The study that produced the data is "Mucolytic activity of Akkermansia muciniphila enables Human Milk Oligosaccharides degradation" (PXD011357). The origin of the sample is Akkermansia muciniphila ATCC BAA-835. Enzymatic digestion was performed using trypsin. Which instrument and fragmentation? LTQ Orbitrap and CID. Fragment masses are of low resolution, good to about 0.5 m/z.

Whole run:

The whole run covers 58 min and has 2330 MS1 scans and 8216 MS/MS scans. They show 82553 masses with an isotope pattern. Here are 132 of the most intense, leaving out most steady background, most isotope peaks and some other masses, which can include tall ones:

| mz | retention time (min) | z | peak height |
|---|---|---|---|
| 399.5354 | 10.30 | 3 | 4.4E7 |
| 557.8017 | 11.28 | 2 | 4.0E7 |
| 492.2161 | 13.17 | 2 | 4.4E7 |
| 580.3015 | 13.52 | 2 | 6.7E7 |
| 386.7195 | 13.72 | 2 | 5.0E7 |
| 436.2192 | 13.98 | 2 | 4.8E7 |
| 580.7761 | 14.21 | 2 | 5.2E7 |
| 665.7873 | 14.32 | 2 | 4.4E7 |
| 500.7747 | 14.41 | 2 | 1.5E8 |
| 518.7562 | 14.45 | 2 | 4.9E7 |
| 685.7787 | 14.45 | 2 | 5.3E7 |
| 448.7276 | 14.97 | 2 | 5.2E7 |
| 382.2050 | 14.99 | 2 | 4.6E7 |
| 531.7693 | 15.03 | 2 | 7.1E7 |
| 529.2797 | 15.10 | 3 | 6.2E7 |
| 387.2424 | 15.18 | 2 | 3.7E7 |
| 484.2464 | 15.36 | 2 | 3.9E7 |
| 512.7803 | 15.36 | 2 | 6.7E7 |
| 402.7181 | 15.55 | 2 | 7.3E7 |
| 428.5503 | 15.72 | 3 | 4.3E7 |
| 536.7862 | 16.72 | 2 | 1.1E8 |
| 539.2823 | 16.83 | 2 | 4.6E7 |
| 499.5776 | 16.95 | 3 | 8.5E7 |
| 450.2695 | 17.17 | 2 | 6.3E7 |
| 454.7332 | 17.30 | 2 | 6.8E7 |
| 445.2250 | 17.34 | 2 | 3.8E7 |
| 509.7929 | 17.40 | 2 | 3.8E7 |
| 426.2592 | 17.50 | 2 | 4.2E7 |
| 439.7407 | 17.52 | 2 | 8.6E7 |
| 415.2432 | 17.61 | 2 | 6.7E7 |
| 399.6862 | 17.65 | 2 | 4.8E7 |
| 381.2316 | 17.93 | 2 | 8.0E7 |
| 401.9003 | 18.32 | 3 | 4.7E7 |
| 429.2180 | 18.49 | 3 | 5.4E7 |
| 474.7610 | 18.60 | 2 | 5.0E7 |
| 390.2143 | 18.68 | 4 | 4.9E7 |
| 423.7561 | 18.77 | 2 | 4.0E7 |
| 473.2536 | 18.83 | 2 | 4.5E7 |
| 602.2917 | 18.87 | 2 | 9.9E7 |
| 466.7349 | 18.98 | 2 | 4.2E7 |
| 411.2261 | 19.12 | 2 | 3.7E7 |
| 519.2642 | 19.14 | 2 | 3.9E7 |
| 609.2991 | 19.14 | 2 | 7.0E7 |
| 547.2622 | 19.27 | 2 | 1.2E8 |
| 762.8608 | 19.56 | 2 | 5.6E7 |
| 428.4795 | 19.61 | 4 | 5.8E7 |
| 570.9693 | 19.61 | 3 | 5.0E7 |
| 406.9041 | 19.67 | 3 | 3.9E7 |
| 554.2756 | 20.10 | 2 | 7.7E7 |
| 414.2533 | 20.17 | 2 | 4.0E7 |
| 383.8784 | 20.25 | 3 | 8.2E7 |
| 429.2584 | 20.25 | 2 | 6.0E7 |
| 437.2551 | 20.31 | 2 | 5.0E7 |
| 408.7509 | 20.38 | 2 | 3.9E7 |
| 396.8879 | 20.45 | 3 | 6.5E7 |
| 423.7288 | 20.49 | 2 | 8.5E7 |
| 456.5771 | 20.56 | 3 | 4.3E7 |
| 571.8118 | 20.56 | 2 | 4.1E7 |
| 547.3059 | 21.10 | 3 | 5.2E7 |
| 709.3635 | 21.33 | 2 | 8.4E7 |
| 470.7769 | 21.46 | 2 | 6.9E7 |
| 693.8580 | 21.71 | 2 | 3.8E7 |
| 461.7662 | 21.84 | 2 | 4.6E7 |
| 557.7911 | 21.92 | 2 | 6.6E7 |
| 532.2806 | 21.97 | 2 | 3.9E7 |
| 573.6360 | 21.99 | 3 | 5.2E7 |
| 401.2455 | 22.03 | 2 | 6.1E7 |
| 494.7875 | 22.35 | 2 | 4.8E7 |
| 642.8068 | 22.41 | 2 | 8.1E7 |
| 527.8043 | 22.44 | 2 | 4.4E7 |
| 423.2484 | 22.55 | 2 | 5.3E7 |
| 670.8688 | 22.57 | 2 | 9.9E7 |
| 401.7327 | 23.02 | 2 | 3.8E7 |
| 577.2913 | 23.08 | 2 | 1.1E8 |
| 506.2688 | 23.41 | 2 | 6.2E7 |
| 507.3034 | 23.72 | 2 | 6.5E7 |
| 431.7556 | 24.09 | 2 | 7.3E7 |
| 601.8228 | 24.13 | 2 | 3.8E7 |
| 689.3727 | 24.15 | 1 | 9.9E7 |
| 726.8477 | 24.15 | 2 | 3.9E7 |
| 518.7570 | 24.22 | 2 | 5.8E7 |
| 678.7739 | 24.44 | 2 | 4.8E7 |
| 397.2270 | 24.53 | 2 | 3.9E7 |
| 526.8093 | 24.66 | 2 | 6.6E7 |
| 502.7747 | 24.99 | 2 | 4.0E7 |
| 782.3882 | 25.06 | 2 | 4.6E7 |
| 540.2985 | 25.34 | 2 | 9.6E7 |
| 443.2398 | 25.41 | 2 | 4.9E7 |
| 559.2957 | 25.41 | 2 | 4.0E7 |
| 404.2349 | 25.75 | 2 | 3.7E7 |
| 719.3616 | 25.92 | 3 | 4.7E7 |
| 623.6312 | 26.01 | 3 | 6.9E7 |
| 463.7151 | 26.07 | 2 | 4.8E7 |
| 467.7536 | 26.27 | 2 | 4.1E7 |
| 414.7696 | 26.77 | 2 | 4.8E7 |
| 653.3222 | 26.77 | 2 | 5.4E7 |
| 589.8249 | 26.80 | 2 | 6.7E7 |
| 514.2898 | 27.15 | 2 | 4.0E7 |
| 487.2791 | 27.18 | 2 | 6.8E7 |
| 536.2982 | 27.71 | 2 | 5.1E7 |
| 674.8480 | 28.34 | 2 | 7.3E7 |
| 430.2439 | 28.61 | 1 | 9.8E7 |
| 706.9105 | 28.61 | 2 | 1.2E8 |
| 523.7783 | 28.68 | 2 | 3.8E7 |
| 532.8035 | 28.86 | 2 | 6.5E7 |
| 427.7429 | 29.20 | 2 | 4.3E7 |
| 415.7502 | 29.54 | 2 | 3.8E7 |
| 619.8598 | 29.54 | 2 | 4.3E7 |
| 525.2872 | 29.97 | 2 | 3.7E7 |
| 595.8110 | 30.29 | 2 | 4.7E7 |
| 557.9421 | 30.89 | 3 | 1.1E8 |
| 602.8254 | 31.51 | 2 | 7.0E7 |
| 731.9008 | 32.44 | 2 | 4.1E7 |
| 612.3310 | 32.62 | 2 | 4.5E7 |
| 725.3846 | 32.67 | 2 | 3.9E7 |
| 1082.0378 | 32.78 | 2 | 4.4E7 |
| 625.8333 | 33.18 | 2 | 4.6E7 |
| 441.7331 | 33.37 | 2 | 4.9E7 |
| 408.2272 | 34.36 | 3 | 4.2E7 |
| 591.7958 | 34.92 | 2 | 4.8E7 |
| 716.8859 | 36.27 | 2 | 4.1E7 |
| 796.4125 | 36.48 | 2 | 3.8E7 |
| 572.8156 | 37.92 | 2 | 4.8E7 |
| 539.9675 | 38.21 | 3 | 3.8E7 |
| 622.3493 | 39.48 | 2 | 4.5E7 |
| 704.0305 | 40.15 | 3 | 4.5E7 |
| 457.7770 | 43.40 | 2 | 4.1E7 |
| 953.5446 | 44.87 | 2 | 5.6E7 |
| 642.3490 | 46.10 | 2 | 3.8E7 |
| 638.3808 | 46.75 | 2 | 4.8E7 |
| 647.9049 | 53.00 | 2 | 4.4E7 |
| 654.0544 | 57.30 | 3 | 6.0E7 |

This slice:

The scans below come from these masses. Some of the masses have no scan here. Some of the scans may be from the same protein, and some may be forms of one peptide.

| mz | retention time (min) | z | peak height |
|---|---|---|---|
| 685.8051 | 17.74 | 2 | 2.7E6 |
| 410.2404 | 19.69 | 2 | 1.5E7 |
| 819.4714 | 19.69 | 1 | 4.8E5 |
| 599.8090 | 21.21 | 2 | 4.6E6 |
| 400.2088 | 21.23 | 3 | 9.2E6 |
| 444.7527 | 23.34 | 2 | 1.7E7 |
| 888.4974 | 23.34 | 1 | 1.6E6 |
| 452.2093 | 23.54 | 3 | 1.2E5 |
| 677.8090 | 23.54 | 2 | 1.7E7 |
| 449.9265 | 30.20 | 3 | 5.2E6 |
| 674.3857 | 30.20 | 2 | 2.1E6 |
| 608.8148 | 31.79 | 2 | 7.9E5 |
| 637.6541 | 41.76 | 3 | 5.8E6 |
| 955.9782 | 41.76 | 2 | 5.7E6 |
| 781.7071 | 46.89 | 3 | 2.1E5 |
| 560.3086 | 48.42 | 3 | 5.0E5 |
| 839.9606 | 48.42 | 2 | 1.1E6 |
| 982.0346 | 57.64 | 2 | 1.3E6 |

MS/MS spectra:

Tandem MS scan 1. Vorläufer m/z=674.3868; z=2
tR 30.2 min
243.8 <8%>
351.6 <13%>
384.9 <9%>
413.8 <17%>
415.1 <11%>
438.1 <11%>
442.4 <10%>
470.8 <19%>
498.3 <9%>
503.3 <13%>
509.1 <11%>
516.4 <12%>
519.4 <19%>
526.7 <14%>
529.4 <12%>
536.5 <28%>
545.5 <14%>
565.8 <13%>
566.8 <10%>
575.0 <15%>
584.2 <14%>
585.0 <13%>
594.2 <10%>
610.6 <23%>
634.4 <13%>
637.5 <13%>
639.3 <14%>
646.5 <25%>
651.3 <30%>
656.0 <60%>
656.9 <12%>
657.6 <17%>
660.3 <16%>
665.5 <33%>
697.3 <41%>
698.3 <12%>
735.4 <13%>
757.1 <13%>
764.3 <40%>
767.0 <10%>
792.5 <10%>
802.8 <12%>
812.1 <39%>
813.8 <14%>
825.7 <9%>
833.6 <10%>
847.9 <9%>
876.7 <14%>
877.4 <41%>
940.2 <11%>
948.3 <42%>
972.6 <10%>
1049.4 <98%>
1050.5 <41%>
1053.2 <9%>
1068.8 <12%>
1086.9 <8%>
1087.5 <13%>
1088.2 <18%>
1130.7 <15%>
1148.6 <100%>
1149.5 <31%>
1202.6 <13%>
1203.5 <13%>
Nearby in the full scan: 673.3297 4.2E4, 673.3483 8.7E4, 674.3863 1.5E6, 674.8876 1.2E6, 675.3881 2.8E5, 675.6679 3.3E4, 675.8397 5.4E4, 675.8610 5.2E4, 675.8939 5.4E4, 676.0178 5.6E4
Peptide matches: {"AKVTALIDQFNK": 0.99}
Source protein: Tetratricopeptide TPR_2 repeat protein (Amuc_0544, B2UP12)
Interpreted peaks: 1148.6 y10, 1049.4 y9, 948.3 y8, 697.3 b7, 1050.5 y9 isotope, 877.4 y7, 764.3 y6, 665.5 parent-18(2+), 1149.5 y10 isotope, 651.3 y5, 575.0 y10(2+), 584.2 b6, 1087.5 b10, 698.3 b7 isotope

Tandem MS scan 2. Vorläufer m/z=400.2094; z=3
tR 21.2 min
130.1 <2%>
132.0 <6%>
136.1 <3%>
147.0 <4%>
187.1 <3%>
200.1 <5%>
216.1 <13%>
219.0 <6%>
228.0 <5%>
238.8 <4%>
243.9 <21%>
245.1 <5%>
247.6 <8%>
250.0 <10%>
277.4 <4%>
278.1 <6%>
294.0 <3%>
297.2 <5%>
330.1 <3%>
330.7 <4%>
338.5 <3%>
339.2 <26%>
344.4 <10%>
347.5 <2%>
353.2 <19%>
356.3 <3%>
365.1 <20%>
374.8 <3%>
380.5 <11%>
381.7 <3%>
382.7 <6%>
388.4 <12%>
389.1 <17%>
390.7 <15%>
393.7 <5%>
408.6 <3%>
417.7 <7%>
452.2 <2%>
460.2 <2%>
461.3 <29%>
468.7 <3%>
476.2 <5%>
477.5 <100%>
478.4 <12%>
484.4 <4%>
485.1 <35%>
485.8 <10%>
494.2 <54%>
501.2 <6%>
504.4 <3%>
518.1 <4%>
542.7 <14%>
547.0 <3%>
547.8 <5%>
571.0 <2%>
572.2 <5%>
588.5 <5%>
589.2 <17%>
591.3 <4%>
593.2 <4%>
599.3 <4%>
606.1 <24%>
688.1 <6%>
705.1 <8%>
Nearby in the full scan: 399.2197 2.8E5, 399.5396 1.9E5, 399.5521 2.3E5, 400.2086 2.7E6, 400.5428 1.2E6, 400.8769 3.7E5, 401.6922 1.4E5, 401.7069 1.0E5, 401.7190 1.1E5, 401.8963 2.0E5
Peptide matches: {"NYKEAVEAFK": 0.99}
Source protein: Tetratricopeptide TPR_2 repeat protein (Amuc_0544, B2UP12)
Interpreted peaks: 494.2 y4, 461.3 y8(2+), 606.1 b5, 365.1 y3, 353.2 b6(2+), 389.1 b3-17, 542.7 y9(2+), 250.0 a2, 278.1 b2, 593.2 y5, 147.0 y1, 136.1 immonium Y, 294.0 y2

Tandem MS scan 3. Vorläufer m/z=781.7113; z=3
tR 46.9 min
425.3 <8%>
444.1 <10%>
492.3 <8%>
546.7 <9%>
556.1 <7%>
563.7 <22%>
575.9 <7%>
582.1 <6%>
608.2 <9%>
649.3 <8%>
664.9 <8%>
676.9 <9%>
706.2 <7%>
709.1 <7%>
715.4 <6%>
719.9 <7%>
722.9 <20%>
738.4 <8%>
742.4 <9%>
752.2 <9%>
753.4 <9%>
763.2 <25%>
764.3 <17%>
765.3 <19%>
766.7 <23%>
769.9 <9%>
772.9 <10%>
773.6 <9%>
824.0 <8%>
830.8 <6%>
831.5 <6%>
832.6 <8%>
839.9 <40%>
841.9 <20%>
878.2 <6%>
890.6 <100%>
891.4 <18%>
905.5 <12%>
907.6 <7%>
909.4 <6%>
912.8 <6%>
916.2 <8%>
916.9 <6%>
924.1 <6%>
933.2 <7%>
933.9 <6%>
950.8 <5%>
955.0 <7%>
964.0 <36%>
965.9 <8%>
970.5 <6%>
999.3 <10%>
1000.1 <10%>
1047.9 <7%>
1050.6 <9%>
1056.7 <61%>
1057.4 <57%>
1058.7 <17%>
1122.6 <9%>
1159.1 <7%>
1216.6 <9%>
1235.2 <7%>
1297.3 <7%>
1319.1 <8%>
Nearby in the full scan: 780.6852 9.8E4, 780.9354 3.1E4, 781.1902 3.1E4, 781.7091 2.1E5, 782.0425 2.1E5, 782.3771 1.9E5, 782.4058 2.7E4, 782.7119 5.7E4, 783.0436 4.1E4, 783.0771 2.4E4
Peptide matches: {"VMDAFTFSFMGNQALVHGSQR": 0.90}
Source protein: Tetratricopeptide TPR_2 repeat protein (Amuc_0544, B2UP12)
Interpreted peaks: 890.6 y16(2+), 1056.7 y19(2+), 839.9 y15(2+), 964.0 y17(2+), 766.7 y14(2+), 722.9 y13(2+), 765.3 b14-18(2+), 999.3 y18(2+), 1216.6 b11-18, 1122.6 y20(2+), 649.3 y12(2+)

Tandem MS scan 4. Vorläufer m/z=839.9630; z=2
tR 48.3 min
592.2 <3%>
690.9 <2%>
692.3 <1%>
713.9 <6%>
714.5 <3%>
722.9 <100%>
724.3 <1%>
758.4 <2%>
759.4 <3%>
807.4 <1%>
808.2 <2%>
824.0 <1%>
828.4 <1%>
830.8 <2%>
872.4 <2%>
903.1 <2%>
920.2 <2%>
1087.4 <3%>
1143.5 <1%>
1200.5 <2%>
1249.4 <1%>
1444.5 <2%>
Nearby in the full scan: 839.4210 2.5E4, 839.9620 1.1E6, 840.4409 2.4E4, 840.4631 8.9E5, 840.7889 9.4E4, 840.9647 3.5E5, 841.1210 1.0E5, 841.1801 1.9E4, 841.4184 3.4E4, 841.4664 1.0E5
Peptide matches: {"YAPM[Oxidation]LNTLSLEGLLK": 0.99}
Source protein: Tetratricopeptide TPR_2 repeat protein (Amuc_0544, B2UP12)
Interpreted peaks: 722.9 y13(2+), 713.9 y13-18(2+), 592.2 b5, 1087.4 y10, 759.4 y7, 758.4 y14(2+), 872.4 y8, 920.2 b8

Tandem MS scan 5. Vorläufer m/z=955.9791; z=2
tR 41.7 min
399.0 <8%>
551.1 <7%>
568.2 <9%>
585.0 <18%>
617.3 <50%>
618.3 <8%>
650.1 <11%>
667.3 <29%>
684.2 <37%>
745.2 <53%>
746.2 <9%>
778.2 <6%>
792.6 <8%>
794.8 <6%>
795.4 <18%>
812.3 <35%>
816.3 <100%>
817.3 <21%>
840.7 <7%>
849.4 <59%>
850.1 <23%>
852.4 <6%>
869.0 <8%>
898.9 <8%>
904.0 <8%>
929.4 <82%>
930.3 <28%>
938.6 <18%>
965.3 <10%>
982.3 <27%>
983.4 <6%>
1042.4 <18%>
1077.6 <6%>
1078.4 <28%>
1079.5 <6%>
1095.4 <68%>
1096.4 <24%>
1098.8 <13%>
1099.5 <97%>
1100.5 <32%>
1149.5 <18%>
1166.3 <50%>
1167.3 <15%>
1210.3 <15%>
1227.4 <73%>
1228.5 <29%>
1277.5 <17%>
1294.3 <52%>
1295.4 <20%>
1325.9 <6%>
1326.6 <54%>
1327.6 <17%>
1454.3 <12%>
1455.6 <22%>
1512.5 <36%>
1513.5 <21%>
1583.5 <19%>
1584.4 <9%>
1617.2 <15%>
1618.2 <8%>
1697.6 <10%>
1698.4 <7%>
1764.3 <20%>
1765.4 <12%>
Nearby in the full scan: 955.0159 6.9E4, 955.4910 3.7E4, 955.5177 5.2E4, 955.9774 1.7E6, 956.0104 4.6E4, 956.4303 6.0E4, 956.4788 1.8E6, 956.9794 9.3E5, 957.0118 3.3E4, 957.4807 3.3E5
Peptide matches: {"NVNAGEVQGLLAQC[Carbamidomethyl]YFK": 0.99}
Source protein: Tetratricopeptide TPR_2 repeat protein (Amuc_0544, B2UP12)
Interpreted peaks: 816.3 y6, 1099.5 y9, 929.4 y7, 1227.4 y10, 1095.4 b11, 849.4 y15(2+), 1326.6 y11, 745.2 y5, 1166.3 b12, 617.3 y4, 684.2 b7, 1512.5 y13, 812.3 b8, 1100.5 y9 isotope, 667.3 b7-17, 1228.5 y10 isotope, 930.3 y7 isotope, 1078.4 b11-17, 982.3 b10, 1096.4 b11 isotope, 1455.6 y12, 817.3 y6 isotope, 1513.5 y13 isotope, 1583.5 y14, 1149.5 b12-17, 585.0 b6, 1042.4 y8, 1277.5 b13-17, 1327.6 y11 isotope, 1167.3 b12 isotope, 1697.6 y15, 965.3 b10-17, 1584.4 y14 isotope, 568.2 b6-17, 746.2 y5 isotope, 898.9 y16(2+), 792.6 y14(2+), 399.0 b4, 618.3 y4 isotope, 869.0 b9, 1698.4 y15 isotope, 1079.5 b11-17 isotope, 852.4 b9-17, 1077.6 b11-18, 983.4 b10 isotope

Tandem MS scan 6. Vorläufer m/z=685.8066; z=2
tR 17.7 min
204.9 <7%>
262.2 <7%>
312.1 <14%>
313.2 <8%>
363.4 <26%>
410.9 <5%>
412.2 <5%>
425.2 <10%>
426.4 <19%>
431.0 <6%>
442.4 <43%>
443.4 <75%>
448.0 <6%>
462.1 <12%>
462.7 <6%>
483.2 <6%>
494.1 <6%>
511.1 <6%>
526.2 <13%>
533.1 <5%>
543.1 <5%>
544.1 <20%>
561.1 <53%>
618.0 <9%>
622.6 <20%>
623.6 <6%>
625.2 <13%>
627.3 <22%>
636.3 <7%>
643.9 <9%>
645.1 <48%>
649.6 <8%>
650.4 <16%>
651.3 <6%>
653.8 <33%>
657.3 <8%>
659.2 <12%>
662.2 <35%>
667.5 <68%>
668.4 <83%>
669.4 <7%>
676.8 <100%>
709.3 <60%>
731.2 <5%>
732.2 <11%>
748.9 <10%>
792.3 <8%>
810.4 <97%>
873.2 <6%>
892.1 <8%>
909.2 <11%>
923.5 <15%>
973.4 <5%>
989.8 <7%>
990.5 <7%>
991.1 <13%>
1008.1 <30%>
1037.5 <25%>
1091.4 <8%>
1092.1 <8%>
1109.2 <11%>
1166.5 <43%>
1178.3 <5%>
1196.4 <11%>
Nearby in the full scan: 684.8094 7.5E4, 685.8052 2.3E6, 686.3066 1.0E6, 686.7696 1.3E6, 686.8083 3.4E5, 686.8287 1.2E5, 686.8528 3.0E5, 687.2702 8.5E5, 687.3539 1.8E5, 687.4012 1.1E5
Peptide matches: {"GM[Oxidation]ENLTSC[Carbamidomethyl]VTSR": 0.99}
Source protein: Tetratricopeptide TPR_2 repeat protein (Amuc_0544, B2UP12)
Interpreted peaks: 676.8 parent-18(2+), 810.4 y7, 709.3 y6, 561.1 b5, 1166.5 y10, 662.2 b6, 363.4 y3, 1037.5 y9, 544.1 b5-17, 923.5 y8, 462.1 y4 or y8(2+), 909.2 b8, 732.2 b7-17, 1196.4 b11, 1091.4 b10-18, 792.3 y7-18, 657.3 y11(2+), 262.2 y2, 990.5 b9-18, 204.9 b2, 431.0 b4-17, 448.0 b4, 543.1 b5-18, 1178.3 b11-18, 731.2 b7-18

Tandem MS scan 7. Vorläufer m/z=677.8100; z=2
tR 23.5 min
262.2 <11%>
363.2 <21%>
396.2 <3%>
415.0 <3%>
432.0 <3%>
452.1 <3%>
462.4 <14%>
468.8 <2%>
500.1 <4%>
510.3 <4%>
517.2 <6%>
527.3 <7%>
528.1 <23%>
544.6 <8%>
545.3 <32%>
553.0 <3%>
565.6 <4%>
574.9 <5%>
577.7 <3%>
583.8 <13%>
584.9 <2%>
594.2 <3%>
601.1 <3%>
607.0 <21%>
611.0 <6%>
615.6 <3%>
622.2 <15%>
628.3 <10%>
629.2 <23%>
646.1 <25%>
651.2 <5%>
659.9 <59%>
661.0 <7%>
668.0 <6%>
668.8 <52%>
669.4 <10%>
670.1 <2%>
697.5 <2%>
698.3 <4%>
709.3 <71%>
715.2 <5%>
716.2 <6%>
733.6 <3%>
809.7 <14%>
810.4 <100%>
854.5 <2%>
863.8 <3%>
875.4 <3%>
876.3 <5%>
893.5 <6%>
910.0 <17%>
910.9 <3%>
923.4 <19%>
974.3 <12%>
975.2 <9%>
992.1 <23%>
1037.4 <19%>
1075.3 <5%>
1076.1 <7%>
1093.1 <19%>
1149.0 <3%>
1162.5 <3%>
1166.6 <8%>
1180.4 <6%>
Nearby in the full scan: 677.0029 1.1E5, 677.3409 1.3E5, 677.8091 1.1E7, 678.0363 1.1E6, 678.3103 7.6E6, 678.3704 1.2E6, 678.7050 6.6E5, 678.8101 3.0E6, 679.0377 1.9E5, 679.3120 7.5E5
Relative to scan 6, the neutral mass is about 15.99 Da lighter. Shared peaks include that scan's y2, y3, y6, y7, y8, y9 and y10. Shifted by that mass: that scan's b4 to 432.0, b5 to 545.3, b6 to 646.1, b8 to 893.5, b11 to 1180.4.
Peptide matches: {"GMENLTSC[Carbamidomethyl]VTSR": 0.99}
Source protein: Tetratricopeptide TPR_2 repeat protein (Amuc_0544, B2UP12)
Interpreted peaks: 810.4 y7, 709.3 y6, 668.8 parent-18(2+), 545.3 b5, 646.1 b6, 629.2 b6-17, 528.1 b5-17, 363.2 y3, 923.4 y8, 1037.4 y9, 622.2 y5, 462.4 y4 or y8(2+), 583.8 y10(2+), 974.3 b9-18, 262.2 y2, 628.3 b6-18, 975.2 b9-18 isotope, 1166.6 y10, 527.3 b5-18, 1180.4 b11, 716.2 b7-17, 893.5 b8, 517.2 a5, 715.2 b7-18, 1075.3 b10-18, 876.3 b8-17, 415.0 b4-17, 432.0 b4, 1162.5 b11-18, 875.4 b8-18

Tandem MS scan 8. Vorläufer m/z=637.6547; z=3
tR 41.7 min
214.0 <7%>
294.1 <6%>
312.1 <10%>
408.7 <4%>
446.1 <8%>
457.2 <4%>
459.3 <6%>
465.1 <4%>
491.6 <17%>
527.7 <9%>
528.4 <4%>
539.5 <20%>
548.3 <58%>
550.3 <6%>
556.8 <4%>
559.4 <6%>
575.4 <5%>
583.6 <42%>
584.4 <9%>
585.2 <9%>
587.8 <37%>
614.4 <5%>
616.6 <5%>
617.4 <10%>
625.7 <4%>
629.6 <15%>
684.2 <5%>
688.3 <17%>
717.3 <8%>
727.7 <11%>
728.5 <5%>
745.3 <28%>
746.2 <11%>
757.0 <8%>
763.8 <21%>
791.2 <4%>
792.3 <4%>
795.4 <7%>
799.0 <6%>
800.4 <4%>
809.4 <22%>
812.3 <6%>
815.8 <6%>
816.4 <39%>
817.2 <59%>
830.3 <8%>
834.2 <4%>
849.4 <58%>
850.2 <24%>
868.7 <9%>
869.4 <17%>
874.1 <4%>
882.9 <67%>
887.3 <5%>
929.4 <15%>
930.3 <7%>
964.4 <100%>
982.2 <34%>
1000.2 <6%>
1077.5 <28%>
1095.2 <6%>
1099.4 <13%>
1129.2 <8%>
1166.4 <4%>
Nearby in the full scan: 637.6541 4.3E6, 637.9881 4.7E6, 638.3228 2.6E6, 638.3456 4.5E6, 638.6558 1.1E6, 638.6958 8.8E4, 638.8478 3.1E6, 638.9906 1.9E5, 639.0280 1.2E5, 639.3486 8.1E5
The same neutral mass as scan 5, at another charge and at about the same time. Shared peaks include that scan's b10, b12, y4, y5, y6, y7, y9 and y15(2+).
Peptide matches: {"NVNAGEVQGLLAQC[Carbamidomethyl]YFK": 0.99}
Source protein: Tetratricopeptide TPR_2 repeat protein (Amuc_0544, B2UP12)
Interpreted peaks: 964.4 b10-18, 882.9 b16(2+), 849.4 y15(2+), 548.3 b11(2+), 583.6 b12(2+), 816.4 y6, 982.2 b10, 1077.5 b11-18, 745.3 y5, 809.4 b15(2+), 539.5 b11-18(2+), 869.4 b9, 491.6 b10(2+), 929.4 y7, 1099.4 y9, 746.2 y5 isotope, 727.7 b14(2+), 617.4 y4, 585.2 b6, 757.0 y13(2+), 930.3 y7 isotope, 214.0 b2, 294.1 y2, 812.3 b8, 550.3 y9(2+), 684.2 b7, 614.4 y10(2+), 1166.4 b12, 465.1 y7(2+), 800.4 b15-18(2+), 457.2 y3, 408.7 y6(2+)

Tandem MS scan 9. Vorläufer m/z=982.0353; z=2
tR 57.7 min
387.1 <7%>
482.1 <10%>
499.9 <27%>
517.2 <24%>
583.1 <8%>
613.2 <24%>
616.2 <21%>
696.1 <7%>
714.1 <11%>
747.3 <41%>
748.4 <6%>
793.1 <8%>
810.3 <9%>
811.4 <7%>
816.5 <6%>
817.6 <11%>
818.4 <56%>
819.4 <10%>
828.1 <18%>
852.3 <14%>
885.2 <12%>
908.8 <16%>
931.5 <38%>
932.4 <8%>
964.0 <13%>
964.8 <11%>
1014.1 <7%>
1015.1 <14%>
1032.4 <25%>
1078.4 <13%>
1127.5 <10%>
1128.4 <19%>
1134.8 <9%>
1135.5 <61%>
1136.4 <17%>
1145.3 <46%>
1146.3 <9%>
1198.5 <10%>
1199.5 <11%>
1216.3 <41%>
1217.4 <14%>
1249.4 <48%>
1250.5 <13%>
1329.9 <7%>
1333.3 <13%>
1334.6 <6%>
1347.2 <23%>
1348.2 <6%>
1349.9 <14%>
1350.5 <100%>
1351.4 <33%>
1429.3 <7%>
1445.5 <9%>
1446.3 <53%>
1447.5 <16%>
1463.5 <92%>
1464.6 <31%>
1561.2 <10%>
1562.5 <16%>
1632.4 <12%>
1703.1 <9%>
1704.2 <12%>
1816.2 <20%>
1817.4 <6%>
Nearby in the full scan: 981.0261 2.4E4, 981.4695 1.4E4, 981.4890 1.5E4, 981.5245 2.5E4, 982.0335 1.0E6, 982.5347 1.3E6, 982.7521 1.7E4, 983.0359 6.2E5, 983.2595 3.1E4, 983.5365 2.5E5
Peptide matches: {"ITDAVITNGFLAMVDAAIK": 0.99}
Source protein: Tetratricopeptide TPR_2 repeat protein (Amuc_0544, B2UP12)
Interpreted peaks: 1350.5 y13, 1463.5 y14, 1135.5 y11, 818.4 y8, 1446.3 b14, 1249.4 y12, 1145.3 b11, 747.3 y7, 1216.3 b12, 931.5 y9, 1351.4 y13 isotope, 1464.6 y14 isotope, 499.9 b5, 1032.4 b10, 613.2 b6, 517.2 y5, 616.2 y6, 1128.4 b11-17, 828.1 b8, 1136.4 y11 isotope, 1562.5 y15, 1447.5 b14 isotope, 1217.4 b12 isotope, 1250.5 y12 isotope, 1078.4 y10, 1632.4 b16, 885.2 b9, 714.1 b7, 1199.5 b12-17, 819.4 y8 isotope, 482.1 b5-18, 1127.5 b11-18, 1198.5 b12-18, 1146.3 b11 isotope, 1445.5 y14-18, 810.3 b8-18, 932.4 y9 isotope, 1429.3 b14-17, 696.1 b7-18, 1014.1 b10-18, 748.4 y7 isotope

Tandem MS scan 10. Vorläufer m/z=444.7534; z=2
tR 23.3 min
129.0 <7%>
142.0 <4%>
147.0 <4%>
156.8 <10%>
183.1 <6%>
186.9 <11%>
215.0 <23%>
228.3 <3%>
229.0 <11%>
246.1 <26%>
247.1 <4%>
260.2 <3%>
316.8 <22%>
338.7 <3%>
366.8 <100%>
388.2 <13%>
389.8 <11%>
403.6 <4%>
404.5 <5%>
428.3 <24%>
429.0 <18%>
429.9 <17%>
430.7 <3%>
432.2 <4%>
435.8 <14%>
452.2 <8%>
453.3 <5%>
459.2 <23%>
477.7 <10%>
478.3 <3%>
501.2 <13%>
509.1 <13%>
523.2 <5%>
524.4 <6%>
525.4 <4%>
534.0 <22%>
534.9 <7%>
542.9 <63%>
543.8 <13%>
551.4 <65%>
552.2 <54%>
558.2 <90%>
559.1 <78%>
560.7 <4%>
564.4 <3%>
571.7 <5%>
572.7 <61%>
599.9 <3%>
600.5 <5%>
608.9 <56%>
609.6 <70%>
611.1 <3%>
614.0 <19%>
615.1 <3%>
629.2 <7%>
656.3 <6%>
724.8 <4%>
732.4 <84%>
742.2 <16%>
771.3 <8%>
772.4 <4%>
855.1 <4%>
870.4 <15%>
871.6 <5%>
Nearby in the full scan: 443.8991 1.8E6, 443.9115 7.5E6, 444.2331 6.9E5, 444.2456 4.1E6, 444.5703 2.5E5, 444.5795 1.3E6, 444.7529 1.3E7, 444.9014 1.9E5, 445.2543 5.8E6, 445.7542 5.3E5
Peptide matches: {"GVC[Carbamidomethyl]LAQLK": 0.99}
Source protein: Tetratricopeptide TPR_2 repeat protein (Amuc_0544, B2UP12)
Interpreted peaks: 366.8 y6(2+), 732.4 y6, 572.7 y5, 459.2 y4, 316.8 b3, 742.2 b7, 435.8 parent-18(2+), 501.2 b5, 388.2 y3, 629.2 b6, 147.0 y1, 260.2 y2, 611.1 b6-18

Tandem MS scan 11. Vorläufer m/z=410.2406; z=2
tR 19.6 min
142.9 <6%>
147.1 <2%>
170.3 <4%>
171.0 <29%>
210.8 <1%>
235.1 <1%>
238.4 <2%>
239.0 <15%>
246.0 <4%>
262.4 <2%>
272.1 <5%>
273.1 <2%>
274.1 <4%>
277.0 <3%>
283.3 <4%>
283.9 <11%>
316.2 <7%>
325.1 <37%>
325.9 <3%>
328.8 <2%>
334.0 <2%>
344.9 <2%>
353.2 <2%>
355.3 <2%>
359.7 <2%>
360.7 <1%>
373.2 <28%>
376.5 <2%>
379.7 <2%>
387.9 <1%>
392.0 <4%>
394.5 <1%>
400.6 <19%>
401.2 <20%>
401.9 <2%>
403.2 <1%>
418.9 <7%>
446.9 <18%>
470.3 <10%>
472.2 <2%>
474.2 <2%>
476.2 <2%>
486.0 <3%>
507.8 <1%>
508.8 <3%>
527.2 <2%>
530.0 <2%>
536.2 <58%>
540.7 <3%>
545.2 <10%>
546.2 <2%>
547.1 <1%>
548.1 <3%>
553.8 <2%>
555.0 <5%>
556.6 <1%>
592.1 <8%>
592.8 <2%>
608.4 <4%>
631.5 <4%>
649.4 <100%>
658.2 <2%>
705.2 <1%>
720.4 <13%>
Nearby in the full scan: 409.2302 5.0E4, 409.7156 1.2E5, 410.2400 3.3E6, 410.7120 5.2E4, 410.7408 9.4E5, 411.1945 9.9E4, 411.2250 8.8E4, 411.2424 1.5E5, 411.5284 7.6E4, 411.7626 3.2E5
Peptide matches: {"VALYTPR": 0.99}
Source protein: Tetratricopeptide TPR_2 repeat protein (Amuc_0544, B2UP12)
Interpreted peaks: 649.4 y5, 536.2 y4, 325.1 y5(2+), 171.0 b2, 373.2 y3, 401.2 parent-18(2+), 720.4 y6, 283.9 b3, 142.9 a2, 272.1 y2, 548.1 b5

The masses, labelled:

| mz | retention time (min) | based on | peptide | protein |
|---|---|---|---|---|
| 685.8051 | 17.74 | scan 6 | GM[Oxidation]ENLTSC[Carbamidomethyl]VTSR | Tetratricopeptide TPR_2 repeat protein (B2UP12) |
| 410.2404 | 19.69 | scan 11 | VALYTPR | Tetratricopeptide TPR_2 repeat protein (B2UP12) |
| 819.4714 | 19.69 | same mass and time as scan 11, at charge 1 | VALYTPR | Tetratricopeptide TPR_2 repeat protein (B2UP12) |
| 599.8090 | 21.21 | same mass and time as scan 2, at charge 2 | NYKEAVEAFK | Tetratricopeptide TPR_2 repeat protein (B2UP12) |
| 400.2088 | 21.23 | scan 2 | NYKEAVEAFK | Tetratricopeptide TPR_2 repeat protein (B2UP12) |
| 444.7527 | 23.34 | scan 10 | GVC[Carbamidomethyl]LAQLK | Tetratricopeptide TPR_2 repeat protein (B2UP12) |
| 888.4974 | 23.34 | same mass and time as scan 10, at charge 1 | GVC[Carbamidomethyl]LAQLK | Tetratricopeptide TPR_2 repeat protein (B2UP12) |
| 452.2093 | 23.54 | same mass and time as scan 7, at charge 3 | GMENLTSC[Carbamidomethyl]VTSR | Tetratricopeptide TPR_2 repeat protein (B2UP12) |
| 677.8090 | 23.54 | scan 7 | GMENLTSC[Carbamidomethyl]VTSR | Tetratricopeptide TPR_2 repeat protein (B2UP12) |
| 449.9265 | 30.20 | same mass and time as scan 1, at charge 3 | AKVTALIDQFNK | Tetratricopeptide TPR_2 repeat protein (B2UP12) |
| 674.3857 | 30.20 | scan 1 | AKVTALIDQFNK | Tetratricopeptide TPR_2 repeat protein (B2UP12) |
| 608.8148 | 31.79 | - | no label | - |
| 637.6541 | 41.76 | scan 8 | NVNAGEVQGLLAQC[Carbamidomethyl]YFK | Tetratricopeptide TPR_2 repeat protein (B2UP12) |
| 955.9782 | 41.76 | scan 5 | NVNAGEVQGLLAQC[Carbamidomethyl]YFK | Tetratricopeptide TPR_2 repeat protein (B2UP12) |
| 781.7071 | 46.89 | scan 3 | VMDAFTFSFMGNQALVHGSQR | Tetratricopeptide TPR_2 repeat protein (B2UP12) |
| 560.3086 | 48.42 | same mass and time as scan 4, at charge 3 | YAPM[Oxidation]LNTLSLEGLLK | Tetratricopeptide TPR_2 repeat protein (B2UP12) |
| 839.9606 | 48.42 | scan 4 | YAPM[Oxidation]LNTLSLEGLLK | Tetratricopeptide TPR_2 repeat protein (B2UP12) |
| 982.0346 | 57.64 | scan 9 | ITDAVITNGFLAMVDAAIK | Tetratricopeptide TPR_2 repeat protein (B2UP12) |

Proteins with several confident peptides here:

- Scans 1, 2, 3, 4, 5, 6, 7, 8, 9, 10 and 11: 9 peptides of Tetratricopeptide TPR_2 repeat protein (Amuc_0544, B2UP12). These scans cover residues 83-100, 153-169, 178-189, 195-213, 238-244, 319-330, 337-357 and 412-426 of its 1077 residues.